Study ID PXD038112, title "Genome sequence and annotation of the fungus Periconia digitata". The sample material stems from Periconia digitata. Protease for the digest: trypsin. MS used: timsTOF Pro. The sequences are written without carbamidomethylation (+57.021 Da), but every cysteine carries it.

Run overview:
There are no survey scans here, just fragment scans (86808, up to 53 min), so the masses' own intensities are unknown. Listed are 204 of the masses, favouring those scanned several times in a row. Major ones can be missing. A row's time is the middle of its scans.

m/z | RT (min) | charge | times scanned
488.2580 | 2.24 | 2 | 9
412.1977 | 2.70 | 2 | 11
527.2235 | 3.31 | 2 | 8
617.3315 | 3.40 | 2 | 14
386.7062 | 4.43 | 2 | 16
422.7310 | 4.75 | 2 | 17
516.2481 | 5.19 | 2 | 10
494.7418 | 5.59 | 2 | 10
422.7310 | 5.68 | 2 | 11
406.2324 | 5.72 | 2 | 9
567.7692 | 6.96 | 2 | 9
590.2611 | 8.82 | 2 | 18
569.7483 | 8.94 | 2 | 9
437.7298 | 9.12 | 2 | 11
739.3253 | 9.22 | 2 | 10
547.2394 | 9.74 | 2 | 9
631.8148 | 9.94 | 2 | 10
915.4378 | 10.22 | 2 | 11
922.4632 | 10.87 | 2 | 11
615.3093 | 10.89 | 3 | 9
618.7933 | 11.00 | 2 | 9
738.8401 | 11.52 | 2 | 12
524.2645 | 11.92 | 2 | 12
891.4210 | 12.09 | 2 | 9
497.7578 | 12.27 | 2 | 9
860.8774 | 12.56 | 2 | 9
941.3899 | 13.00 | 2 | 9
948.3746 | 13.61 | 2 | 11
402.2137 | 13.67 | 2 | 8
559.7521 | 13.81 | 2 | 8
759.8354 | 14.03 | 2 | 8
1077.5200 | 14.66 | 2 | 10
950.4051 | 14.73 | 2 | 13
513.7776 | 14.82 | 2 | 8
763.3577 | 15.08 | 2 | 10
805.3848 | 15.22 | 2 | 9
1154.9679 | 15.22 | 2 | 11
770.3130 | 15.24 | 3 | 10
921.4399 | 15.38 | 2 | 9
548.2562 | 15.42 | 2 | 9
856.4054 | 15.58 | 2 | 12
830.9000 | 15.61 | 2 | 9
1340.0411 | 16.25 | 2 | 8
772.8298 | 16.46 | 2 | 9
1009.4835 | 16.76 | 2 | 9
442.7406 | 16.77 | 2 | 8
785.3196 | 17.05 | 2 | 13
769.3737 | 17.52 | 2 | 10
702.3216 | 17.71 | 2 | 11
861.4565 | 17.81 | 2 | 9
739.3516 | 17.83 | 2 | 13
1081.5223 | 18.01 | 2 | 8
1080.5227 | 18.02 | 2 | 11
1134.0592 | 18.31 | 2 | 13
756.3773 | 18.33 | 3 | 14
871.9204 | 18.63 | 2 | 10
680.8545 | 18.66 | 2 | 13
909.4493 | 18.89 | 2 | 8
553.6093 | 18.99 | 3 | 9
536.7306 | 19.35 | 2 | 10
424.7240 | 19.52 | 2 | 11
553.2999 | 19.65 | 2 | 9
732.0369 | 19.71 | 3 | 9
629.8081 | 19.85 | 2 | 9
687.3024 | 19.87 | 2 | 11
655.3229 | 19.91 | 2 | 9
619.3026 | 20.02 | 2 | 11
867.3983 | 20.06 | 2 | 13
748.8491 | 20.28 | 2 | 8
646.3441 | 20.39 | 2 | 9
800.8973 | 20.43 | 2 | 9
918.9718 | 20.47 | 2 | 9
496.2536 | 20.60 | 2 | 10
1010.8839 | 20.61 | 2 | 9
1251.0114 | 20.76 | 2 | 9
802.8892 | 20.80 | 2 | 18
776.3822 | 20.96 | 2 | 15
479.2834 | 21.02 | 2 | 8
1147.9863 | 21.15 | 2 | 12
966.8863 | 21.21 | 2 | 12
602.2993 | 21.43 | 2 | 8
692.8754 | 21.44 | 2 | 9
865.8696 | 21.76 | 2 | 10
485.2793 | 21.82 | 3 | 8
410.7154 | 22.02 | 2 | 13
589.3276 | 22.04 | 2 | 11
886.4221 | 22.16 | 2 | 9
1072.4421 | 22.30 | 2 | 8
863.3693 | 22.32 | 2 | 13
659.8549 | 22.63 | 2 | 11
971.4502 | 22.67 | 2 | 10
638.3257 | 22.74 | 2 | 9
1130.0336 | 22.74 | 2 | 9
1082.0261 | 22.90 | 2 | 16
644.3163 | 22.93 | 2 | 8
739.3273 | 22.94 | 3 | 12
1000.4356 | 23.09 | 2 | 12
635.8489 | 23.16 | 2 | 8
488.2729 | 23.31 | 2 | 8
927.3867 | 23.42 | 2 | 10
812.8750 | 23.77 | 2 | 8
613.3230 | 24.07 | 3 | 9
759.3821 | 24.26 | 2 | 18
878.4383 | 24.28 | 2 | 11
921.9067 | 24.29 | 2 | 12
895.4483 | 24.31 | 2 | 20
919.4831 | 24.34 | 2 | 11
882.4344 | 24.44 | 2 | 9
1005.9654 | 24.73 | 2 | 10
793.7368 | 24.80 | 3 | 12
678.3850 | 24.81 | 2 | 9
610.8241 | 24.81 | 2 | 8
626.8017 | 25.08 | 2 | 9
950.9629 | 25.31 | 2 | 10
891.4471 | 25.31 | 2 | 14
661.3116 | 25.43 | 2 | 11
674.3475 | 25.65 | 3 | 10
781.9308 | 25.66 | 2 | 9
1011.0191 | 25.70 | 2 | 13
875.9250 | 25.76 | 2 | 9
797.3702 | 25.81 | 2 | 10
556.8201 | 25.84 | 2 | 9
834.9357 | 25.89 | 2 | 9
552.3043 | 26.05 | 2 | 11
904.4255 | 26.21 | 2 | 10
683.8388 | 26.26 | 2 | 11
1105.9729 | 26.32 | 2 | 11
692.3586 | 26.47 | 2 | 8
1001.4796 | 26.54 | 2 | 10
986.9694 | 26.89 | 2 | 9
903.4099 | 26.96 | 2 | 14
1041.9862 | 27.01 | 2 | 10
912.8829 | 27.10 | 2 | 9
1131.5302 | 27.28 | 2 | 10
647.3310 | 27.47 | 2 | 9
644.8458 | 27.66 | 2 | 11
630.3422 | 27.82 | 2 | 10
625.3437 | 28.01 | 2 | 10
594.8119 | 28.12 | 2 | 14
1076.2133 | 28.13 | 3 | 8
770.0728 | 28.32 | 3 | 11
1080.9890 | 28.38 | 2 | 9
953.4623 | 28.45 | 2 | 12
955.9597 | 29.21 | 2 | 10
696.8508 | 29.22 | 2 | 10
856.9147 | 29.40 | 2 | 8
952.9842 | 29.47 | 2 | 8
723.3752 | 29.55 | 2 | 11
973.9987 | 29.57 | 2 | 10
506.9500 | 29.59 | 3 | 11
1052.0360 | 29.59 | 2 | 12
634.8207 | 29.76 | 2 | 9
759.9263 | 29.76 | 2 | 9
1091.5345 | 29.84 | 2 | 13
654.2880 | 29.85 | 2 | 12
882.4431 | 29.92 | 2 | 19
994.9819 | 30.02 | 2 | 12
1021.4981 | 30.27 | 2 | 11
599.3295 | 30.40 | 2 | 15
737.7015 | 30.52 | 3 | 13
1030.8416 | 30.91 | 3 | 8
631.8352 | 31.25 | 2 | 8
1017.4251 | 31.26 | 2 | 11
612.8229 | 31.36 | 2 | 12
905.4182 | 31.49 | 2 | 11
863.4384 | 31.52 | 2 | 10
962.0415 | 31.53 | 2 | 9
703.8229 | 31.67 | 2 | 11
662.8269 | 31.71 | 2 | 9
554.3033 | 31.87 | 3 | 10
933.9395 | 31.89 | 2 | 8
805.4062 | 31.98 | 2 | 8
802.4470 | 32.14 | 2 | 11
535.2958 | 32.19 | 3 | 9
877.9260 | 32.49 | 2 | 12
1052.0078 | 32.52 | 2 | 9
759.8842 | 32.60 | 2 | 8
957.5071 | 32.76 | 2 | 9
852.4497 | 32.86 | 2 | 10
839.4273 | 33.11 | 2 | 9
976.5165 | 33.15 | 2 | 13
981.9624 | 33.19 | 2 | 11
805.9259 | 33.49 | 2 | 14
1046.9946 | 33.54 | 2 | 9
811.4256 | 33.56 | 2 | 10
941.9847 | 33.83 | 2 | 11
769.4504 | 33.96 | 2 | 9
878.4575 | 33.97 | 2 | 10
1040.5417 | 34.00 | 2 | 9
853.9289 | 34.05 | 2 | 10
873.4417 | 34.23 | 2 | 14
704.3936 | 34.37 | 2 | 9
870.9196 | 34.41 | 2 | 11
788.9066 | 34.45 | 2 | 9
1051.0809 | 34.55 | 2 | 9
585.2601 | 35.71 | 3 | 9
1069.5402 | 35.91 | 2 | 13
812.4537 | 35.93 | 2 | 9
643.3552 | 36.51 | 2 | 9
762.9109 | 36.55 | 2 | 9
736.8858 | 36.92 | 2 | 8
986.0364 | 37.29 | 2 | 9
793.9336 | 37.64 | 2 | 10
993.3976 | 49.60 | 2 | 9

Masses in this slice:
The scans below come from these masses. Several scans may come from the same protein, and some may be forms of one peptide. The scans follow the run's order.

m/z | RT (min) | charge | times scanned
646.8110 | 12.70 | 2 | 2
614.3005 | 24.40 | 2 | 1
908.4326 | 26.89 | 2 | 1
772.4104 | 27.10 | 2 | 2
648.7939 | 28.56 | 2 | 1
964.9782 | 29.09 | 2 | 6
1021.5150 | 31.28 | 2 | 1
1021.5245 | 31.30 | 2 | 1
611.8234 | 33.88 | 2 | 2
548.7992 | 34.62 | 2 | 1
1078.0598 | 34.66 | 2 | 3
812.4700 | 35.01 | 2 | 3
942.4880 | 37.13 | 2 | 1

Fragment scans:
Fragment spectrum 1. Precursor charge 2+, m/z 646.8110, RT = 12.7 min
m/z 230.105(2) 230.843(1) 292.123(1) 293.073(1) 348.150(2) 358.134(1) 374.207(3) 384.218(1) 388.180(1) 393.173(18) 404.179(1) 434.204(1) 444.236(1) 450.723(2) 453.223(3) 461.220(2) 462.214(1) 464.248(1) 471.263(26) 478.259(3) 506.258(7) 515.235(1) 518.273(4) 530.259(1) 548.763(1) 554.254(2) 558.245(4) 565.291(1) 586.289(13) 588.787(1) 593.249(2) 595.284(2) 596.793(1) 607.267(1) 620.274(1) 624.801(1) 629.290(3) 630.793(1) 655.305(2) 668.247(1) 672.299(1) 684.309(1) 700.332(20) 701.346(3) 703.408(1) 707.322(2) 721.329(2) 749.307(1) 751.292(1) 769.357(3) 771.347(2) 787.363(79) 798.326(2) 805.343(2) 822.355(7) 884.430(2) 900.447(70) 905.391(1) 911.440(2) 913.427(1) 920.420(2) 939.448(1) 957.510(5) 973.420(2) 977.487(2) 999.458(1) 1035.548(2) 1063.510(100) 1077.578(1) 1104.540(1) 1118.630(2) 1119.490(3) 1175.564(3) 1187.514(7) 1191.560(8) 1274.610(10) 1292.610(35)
Peptide call: TQYLSNDPAQR
Confidence: 99%
Protein: NAD(P)-binding protein (PDIGIT_LOCUS10507, A0A9W4UK09)
Ion assignments: y3 374.207, b3 393.173, y8^2+ 450.723, y4 471.263, a4 478.259, b4 506.258, y5 586.289, y6 700.332, b6 707.322, y7-18 769.357, y7 787.363, b7 822.355, y8 900.447, b9-17 973.420, y9 1063.510, y10 1191.560, prec 1292.610

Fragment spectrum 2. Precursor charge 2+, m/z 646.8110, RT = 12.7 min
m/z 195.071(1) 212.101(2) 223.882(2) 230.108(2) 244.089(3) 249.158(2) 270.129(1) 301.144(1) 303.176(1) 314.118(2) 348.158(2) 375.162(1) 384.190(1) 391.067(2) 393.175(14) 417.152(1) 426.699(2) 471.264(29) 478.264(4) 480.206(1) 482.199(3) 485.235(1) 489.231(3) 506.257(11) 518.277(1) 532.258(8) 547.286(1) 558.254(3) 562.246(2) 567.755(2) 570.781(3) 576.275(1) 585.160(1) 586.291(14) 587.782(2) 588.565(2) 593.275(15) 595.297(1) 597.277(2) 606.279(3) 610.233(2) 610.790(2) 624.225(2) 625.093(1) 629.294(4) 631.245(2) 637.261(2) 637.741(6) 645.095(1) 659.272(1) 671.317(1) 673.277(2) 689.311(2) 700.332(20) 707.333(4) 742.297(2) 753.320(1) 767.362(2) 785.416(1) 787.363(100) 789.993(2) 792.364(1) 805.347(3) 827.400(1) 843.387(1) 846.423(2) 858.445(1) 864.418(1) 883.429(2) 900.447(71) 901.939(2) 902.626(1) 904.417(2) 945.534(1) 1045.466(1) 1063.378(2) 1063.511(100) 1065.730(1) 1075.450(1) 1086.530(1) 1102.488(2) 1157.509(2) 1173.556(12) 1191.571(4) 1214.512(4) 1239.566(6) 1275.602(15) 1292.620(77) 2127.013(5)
Same precursor as scan 1 and at about the same time. The peaks in common include scan 1's b6, y4, y5, y6, y7, y8, y9 and y10.
Peptide call: TQYLSNDPAQR
Confidence: 99%
Protein: NAD(P)-binding protein (PDIGIT_LOCUS10507, A0A9W4UK09)
Ion assignments: b2-18 212.101, y2 303.176, b3-18 375.162, b3 393.175, y4 471.264, a4 478.264, b4-17 489.231, b4 506.257, y9^2+ 532.258, y5 586.291, y6 700.332, b6 707.333, y7 787.363, y8-17 883.429, y8 900.447, y9 1063.511, y10-18 1173.556, y10 1191.571, prec 1292.620

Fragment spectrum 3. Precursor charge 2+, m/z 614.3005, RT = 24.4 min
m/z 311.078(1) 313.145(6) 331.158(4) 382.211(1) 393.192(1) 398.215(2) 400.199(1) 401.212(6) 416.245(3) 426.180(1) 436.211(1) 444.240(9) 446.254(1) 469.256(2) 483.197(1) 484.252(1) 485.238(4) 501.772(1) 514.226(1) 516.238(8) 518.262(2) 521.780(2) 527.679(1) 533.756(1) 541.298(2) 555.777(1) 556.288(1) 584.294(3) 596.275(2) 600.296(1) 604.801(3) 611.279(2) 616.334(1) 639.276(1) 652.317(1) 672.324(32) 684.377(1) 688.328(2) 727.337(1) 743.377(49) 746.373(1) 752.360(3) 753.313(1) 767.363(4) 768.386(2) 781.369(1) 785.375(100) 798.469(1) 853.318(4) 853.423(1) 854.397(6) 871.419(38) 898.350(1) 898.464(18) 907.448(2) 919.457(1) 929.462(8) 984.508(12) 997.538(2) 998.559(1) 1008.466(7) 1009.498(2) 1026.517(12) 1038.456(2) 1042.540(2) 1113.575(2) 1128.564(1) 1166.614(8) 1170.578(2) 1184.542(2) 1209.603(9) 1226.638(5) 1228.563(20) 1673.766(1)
Peptide call: GWIQAGVDPER
Confidence: 99%
Protein: NAD(P)-binding protein (PDIGIT_LOCUS10507, A0A9W4UK09)
Ion assignments: y3 401.212, y8^2+ 436.211, y9-17^2+ 484.252, b4 485.238, y4 516.238, b5 556.288, b6-17 596.275, y6 672.324, y7 743.377, y8-18 853.423, y8-17 854.397, y8 871.419, b9-17 907.448, y9 984.508, y10 1170.578
Likely co-fragmented peptide: TTQIPSFGSYK [z=2] - b3 331.158, b4 444.240, b5 541.298, y6 688.328, y7 785.375, y8 898.464, y9 1026.517

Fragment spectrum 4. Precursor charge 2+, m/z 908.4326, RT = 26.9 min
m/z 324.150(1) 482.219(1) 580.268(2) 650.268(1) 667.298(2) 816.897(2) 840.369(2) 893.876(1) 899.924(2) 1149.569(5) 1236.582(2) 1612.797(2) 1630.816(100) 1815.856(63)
Peptide call: ANPPEASPVLSGDDATFK
Confidence: 60%
Protein: NAD(P)-binding protein (PDIGIT_LOCUS10507, A0A9W4UK09), if the peptide is right
Ion assignments: int PPE 324.150, int PPEAS 482.219, b6 580.268, b7-17 650.268, b7 667.298, y8 840.369, prec-17^2+ 899.924, y11 1149.569, prec 1815.856

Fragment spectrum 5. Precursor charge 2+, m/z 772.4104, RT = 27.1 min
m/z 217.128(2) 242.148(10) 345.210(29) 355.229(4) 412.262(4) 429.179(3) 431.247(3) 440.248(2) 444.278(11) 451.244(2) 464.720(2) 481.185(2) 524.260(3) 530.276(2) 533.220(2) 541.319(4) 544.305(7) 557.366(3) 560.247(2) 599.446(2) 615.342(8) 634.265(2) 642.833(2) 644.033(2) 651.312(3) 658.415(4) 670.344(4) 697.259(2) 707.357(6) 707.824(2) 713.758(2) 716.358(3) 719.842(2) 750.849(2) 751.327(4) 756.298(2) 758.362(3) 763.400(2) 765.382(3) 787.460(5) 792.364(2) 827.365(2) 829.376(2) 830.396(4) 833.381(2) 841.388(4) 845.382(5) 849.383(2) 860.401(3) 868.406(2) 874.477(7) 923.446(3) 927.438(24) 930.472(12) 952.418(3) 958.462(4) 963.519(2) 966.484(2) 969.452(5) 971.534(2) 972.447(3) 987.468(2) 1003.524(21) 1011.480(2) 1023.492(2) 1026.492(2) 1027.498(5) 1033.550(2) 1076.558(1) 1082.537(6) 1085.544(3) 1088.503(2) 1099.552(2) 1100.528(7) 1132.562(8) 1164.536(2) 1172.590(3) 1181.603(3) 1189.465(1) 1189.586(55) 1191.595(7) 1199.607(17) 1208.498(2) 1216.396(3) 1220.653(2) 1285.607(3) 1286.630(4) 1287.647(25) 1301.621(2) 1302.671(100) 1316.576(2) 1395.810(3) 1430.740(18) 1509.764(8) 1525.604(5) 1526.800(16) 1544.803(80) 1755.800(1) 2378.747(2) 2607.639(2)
Peptide call: IQIGEESETIVPTK
Confidence: 99%
Protein: NAD(P)-binding protein (PDIGIT_LOCUS10507, A0A9W4UK09)
Ion assignments: b2 242.148, y3 345.210, b3 355.229, b4 412.262, y4 444.278, b5-17 524.260, y5 557.366, y12-18^2+ 642.833, y6 658.415, b6 670.344, y13-17^2+ 707.357, prec-18^2+ 763.400, y7 787.460, b8-18 868.406, y8 874.477, b9-18 969.452, b9 987.468, y9 1003.524, b10-18 1082.537, b10 1100.528, y10 1132.562, y11-17 1172.590, b11-18 1181.603, y11 1189.586, b11 1199.607, y12 1302.671, y13 1430.740

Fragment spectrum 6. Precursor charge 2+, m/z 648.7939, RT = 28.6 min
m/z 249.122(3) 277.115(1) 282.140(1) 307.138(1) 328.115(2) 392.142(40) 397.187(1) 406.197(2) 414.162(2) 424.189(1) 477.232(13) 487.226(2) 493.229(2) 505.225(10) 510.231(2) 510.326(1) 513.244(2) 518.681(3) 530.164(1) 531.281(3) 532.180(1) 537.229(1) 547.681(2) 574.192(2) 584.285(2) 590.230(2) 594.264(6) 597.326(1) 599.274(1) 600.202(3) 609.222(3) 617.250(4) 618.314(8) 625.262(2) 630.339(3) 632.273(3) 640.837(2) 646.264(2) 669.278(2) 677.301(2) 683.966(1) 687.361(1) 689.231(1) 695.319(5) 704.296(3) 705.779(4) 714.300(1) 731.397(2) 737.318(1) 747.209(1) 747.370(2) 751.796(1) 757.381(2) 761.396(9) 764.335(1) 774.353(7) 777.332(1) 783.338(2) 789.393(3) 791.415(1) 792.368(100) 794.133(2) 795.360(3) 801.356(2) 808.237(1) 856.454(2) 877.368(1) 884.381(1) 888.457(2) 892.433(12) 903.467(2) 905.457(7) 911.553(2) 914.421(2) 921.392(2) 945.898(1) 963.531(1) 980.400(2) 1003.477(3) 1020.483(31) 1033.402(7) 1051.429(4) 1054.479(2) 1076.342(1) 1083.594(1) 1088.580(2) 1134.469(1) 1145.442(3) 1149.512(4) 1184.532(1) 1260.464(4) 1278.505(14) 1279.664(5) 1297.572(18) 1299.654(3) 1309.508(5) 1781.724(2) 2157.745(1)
Peptide call: FEDIPTTWCK
Confidence: 99%
Protein: NAD(P)-binding protein (PDIGIT_LOCUS10507, A0A9W4UK09)
Ion assignments: a2 249.122, b2 277.115, y2 307.138, b3 392.142, a4 477.232, b4-18 487.226, y3 493.229, b4 505.225, y4 594.264, int PTTWC 646.264, y5-18 677.301, y5 695.319, y6-18 774.353, y6 792.368, y7 905.457, y8 1020.483, y9 1149.512

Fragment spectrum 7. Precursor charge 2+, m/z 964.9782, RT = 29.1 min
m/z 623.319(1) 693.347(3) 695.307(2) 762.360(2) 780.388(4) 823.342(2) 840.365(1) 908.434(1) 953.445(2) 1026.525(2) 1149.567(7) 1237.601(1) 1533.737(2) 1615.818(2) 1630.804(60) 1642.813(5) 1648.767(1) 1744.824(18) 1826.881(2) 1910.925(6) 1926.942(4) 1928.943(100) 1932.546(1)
Peptide call: LANPPEASPVLSGDDATFK
Confidence: 90%
Protein: NAD(P)-binding protein (PDIGIT_LOCUS10507, A0A9W4UK09)
Ion assignments: b7 693.347, b8-18 762.360, b8 780.388, y8-17 823.342, y8 840.365, y18^2+ 908.434, y9 953.445, y11 1149.567, y15 1533.737, y16 1630.804, y17 1744.824, prec 1928.943

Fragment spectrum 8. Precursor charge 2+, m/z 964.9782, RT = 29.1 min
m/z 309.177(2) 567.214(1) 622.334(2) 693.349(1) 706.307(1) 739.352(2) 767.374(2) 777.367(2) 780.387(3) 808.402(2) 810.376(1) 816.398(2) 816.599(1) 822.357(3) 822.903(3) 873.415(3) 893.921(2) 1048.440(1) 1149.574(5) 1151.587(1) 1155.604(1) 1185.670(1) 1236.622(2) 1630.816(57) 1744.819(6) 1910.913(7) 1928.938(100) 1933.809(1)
Same precursor as scan 7 and at about the same time. The peaks in common include that scan's b7, b8, y11, y16 and y17.
Peptide call: LANPPEASPVLSGDDATFK
Confidence: 90%
Protein: NAD(P)-binding protein (PDIGIT_LOCUS10507, A0A9W4UK09)
Ion assignments: b7 693.349, y15^2+ 767.374, b8 780.387, y8-18 822.357, y11 1149.574, y12 1236.622, y16 1630.816, y17 1744.819

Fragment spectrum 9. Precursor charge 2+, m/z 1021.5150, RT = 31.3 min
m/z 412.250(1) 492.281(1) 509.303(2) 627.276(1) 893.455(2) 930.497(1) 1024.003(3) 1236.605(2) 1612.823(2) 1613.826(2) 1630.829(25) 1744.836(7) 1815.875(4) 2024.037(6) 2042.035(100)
Compared with scan 8, this peptide measures about 113.07 Da heavier. The peaks in common include that scan's y12 and y17. Shifted by that mass: that scan's b8 to 893.455 (b9 here).
Peptide call: ILANPPEASPVLSGDDATFK
Confidence: 90%
Protein: NAD(P)-binding protein (PDIGIT_LOCUS10507, A0A9W4UK09)
Ion assignments: b4 412.250, b5-17 492.281, b5 509.303, b9 893.455, y12 1236.605, y17 1744.836, y18 1815.875, prec 2042.035

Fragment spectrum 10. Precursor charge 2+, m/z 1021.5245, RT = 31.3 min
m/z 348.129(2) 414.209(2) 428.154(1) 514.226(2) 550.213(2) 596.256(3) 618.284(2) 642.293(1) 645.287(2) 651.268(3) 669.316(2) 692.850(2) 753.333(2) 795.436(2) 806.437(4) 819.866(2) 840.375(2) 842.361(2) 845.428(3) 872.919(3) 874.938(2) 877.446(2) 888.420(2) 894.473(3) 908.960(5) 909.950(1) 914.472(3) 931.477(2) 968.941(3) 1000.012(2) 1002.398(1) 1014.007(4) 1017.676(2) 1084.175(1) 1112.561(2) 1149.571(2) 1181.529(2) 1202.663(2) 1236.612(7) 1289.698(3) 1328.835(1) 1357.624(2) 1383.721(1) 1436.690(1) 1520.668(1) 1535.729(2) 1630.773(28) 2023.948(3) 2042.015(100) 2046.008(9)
Compared with scan 7, this peptide measures about 113.09 Da heavier. Recurring here: that scan's y8, y11 and y16. Moved by the same mass: scan 7's b7 to 806.437 (b8 here).
Peptide call: ILANPPEASPVLSGDDATFK
Confidence: 90%
Protein: NAD(P)-binding protein (PDIGIT_LOCUS10507, A0A9W4UK09)
Ion assignments: y7 753.333, b8 806.437, y8 840.375, y17^2+ 872.919, y11 1149.571, b12 1202.663, y12 1236.612, b13 1289.698, y14 1436.690, y16 1630.773

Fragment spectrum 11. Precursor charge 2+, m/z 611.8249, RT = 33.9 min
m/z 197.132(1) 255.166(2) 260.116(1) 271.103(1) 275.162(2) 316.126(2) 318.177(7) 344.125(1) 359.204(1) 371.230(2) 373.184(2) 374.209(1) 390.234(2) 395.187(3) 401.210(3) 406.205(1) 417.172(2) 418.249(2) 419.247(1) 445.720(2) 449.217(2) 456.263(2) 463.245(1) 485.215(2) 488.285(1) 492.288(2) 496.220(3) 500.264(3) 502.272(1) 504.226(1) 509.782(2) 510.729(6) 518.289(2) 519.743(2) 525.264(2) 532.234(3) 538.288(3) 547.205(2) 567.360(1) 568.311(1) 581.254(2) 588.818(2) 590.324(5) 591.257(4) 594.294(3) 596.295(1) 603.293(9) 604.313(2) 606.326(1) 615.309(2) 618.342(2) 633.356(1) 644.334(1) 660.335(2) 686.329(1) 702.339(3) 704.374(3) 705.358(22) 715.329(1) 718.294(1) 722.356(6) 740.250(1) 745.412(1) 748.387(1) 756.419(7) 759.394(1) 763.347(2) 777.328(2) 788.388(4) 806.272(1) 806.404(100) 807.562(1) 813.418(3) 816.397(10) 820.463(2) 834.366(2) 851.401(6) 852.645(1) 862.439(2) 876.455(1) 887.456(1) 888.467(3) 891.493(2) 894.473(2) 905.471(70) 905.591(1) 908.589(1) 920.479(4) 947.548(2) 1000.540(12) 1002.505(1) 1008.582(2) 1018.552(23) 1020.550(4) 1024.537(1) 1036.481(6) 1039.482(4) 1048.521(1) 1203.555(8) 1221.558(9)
Peptide call: GFIVTDAIMAGK
Confidence: 99%
Protein: NAD(P)-binding protein (PDIGIT_LOCUS10507, A0A9W4UK09)
Ion assignments: b3 318.177, y8-17^2+ 395.187, y4 406.205, y5-17 502.272, y10^2+ 509.782, b5 518.289, y6 590.324, b6-18 615.309, b7 704.374, y7 705.358, y8-18 788.388, y8 806.404, y9-18 887.456, y9-17 888.467, y9 905.471, y10-18 1000.540, y10 1018.552

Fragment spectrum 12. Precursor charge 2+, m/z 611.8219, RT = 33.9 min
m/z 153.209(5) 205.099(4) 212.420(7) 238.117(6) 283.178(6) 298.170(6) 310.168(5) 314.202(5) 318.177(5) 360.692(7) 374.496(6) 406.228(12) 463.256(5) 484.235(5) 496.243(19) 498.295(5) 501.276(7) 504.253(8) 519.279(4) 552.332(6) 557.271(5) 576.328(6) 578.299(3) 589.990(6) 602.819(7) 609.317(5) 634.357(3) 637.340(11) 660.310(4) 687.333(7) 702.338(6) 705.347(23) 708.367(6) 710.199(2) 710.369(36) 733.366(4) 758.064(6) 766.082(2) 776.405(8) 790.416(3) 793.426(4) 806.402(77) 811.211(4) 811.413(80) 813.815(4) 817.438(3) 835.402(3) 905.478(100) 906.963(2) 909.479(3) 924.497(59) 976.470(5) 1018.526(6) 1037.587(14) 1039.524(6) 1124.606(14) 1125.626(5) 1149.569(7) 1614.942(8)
Same precursor as scan 11 and at about the same time. The peaks in common include scan 11's b3, y7, y8 and y9.
Peptide call: GFIVTDAIMAGK
Confidence: 90%
Protein: NAD(P)-binding protein (PDIGIT_LOCUS10507, A0A9W4UK09)
Ion assignments: b2 205.099, b3 318.177, y10-17^2+ 501.276, prec-18^2+ 602.819, y7-18 687.333, y7 705.347, y8 806.402, b8 817.438, y9 905.478
Likely co-fragmented peptide: VSILTTLADYK [z=2] - y5 609.317, y6 710.369, y7 811.413, y8 924.497, y10 1124.606

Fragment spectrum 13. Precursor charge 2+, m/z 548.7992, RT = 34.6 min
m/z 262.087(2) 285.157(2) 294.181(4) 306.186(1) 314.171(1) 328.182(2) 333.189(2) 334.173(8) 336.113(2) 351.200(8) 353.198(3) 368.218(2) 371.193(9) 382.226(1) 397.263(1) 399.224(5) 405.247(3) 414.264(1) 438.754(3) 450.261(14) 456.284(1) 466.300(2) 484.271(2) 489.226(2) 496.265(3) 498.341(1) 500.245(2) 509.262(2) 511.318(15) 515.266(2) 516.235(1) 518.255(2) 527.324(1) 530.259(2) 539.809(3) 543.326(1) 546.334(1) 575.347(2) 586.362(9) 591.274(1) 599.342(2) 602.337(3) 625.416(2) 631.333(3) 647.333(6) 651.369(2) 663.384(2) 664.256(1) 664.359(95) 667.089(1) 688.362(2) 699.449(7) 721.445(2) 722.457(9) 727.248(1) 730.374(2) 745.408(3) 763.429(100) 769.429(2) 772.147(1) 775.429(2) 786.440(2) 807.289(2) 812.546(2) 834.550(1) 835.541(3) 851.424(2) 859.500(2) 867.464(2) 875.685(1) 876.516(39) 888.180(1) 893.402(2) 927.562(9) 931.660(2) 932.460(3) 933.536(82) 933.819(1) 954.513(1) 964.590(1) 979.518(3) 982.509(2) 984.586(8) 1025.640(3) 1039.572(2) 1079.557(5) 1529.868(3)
Peptide call: YGLVDVVGFK
Confidence: 99%
Protein: NAD(P)-binding protein (PDIGIT_LOCUS10507, A0A9W4UK09)
Ion assignments: y2 294.181, int VDV 314.171, int LVD 328.182, y3-18 333.189, b3 334.173, y3 351.200, y7^2+ 382.226, y8^2+ 438.754, y4 450.261, b5-18 530.259, b6 647.333, y6 664.359, y7-18 745.408, y7 763.429, y8-17 859.500, y8 876.516, y9 933.536

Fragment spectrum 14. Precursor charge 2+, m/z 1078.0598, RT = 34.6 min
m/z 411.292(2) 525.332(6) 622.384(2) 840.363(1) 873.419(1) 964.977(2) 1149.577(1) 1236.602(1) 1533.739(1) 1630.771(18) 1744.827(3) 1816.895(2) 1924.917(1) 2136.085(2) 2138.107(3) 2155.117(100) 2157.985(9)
Against scan 10, the neutral mass is about 113.07 Da heavier. The peaks in common include that scan's y8, y11, y12 and y16.
Peptide call: LILANPPEASPVLSGDDATFK
Confidence: 90%
Protein: NAD(P)-binding protein (PDIGIT_LOCUS10507, A0A9W4UK09)
Ion assignments: b4 411.292, b5 525.332, b6 622.384, y8 840.363, y19^2+ 964.977, y11 1149.577, y12 1236.602, y15 1533.739, y16 1630.771, y17 1744.827, prec 2155.117

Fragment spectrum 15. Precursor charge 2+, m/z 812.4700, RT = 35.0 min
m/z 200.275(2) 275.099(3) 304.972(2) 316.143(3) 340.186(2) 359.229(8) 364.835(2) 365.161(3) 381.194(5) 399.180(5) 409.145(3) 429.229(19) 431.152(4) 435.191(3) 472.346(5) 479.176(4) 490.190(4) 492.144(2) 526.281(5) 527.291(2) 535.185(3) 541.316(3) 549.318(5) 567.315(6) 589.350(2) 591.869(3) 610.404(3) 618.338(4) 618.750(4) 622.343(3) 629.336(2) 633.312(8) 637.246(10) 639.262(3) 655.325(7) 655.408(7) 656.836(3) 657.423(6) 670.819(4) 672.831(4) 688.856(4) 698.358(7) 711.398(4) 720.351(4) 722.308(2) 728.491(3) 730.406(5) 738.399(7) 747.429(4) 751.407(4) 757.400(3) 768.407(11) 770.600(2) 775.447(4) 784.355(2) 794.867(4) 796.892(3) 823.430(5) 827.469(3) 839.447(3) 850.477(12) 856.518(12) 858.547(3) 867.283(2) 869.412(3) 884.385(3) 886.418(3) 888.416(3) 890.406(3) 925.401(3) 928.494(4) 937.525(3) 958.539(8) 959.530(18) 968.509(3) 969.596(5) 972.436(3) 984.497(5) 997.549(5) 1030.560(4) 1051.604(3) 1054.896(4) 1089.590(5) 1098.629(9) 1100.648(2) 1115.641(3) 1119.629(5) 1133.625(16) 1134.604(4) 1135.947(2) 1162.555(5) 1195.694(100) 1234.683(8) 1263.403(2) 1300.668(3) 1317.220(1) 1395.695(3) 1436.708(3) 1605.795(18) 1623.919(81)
Peptide call: TVDLPEIAQGQVLIK
Confidence: 99%
Protein: NAD(P)-binding protein (PDIGIT_LOCUS10507, A0A9W4UK09)
Ion assignments: b3 316.143, int LPE 340.186, b4 429.229, y4 472.346, b5 526.281, y10-17^2+ 541.316, y11-18^2+ 589.350, b6 655.325, y6 657.423, b7 768.407, b8 839.447, y8 856.518, y9 969.596, y11 1195.694, prec 1623.919

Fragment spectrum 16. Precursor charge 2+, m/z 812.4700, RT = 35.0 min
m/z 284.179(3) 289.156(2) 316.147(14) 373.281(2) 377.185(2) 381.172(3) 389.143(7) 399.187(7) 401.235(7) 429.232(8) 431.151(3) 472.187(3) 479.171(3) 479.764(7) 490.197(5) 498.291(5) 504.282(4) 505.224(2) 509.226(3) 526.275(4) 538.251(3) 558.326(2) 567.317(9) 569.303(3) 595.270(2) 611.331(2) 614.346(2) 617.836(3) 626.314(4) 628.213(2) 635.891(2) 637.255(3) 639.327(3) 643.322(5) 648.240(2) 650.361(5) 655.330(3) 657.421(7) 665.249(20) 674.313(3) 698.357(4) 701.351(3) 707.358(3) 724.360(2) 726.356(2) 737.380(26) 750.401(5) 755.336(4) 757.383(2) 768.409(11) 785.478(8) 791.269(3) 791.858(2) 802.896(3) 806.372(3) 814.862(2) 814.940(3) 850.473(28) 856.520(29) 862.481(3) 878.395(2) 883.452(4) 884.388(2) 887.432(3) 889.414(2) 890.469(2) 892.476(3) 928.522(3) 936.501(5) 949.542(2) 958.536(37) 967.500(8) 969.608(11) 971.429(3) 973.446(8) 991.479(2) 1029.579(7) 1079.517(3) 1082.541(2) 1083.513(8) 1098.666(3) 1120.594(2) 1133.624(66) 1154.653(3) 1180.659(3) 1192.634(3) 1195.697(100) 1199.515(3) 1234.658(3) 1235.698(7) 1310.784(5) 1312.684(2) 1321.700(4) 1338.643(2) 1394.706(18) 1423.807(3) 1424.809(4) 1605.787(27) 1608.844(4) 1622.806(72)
Same precursor as scan 15 and at about the same time. Shared peaks include that scan's b4, b5, b6, b7, y6, y8, y9 and y11.
Peptide call: TVDLPEIAQGQVLIK
Confidence: 99%
Protein: NAD(P)-binding protein (PDIGIT_LOCUS10507, A0A9W4UK09)
Ion assignments: b3 316.147, y3 373.281, a4 401.235, b4 429.232, a5 498.291, b5 526.275, b6 655.330, y6 657.421, b7-18 750.401, b7 768.409, y7 785.478, y8 856.520, b9 967.500, y9 969.608, y10 1098.666, y11 1195.697, y13 1423.807, y13 iso1 1424.809

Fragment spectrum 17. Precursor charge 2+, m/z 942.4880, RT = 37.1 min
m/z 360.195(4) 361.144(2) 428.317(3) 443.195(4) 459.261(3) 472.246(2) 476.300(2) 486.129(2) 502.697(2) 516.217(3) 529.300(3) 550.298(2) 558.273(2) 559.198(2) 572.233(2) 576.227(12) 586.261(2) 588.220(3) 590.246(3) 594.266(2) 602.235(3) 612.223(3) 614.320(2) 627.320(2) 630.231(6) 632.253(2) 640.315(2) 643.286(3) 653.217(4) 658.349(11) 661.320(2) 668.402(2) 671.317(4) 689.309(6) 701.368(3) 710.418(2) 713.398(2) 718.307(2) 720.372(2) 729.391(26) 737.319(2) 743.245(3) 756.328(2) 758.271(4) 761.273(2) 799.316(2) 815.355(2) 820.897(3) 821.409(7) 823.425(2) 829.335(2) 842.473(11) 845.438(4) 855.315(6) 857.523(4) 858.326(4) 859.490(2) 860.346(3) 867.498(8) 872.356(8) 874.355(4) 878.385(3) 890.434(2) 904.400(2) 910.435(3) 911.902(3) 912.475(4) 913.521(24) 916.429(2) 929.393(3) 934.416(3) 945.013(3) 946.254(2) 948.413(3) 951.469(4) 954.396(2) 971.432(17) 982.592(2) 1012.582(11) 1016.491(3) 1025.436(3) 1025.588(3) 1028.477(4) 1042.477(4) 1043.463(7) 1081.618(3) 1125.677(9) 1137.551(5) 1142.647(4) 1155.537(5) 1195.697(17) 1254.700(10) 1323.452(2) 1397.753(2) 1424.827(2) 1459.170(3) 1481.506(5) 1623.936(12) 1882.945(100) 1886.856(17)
Peptide call: METVDLPEIAQGQVLIK
Confidence: 30%
Protein: NAD(P)-binding protein (PDIGIT_LOCUS10507, A0A9W4UK09), if the peptide is right
Ion assignments: b4-18 443.195, b5 576.227, a6 661.320, b6-18 671.317, b6 689.309, b9 1028.477, y10-17 1081.618, y11 1195.697, y15 1623.936

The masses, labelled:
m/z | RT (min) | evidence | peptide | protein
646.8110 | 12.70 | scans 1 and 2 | TQYLSNDPAQR | NAD(P)-binding protein (A0A9W4UK09)
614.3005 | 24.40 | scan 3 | GWIQAGVDPER | NAD(P)-binding protein (A0A9W4UK09)
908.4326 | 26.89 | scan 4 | ANPPEASPVLSGDDATFK (uncertain) | NAD(P)-binding protein (A0A9W4UK09), if the peptide is right
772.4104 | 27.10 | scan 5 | IQIGEESETIVPTK | NAD(P)-binding protein (A0A9W4UK09)
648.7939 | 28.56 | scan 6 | FEDIPTTWCK | NAD(P)-binding protein (A0A9W4UK09)
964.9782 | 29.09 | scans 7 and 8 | LANPPEASPVLSGDDATFK | NAD(P)-binding protein (A0A9W4UK09)
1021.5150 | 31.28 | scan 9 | ILANPPEASPVLSGDDATFK | NAD(P)-binding protein (A0A9W4UK09)
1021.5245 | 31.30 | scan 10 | ILANPPEASPVLSGDDATFK | NAD(P)-binding protein (A0A9W4UK09)
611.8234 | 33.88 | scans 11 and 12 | GFIVTDAIMAGK | NAD(P)-binding protein (A0A9W4UK09)
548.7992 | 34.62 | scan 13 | YGLVDVVGFK | NAD(P)-binding protein (A0A9W4UK09)
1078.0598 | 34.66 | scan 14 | LILANPPEASPVLSGDDATFK | NAD(P)-binding protein (A0A9W4UK09)
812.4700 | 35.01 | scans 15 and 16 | TVDLPEIAQGQVLIK | NAD(P)-binding protein (A0A9W4UK09)
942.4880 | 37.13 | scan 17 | METVDLPEIAQGQVLIK (only a guess) | NAD(P)-binding protein (A0A9W4UK09), if the peptide is right

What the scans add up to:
- Scans 1, 2, 3, 5, 6, 7, 8, 9, 10, 11, 12, 13, 14, 15 and 16: 10 peptides of NAD(P)-binding protein (PDIGIT_LOCUS10507, A0A9W4UK09). These scans cover residues 9-29, 32-68, 148-157, 285-296 and 313-336 of its 351 residues. Scans 4 and 17 may belong here too.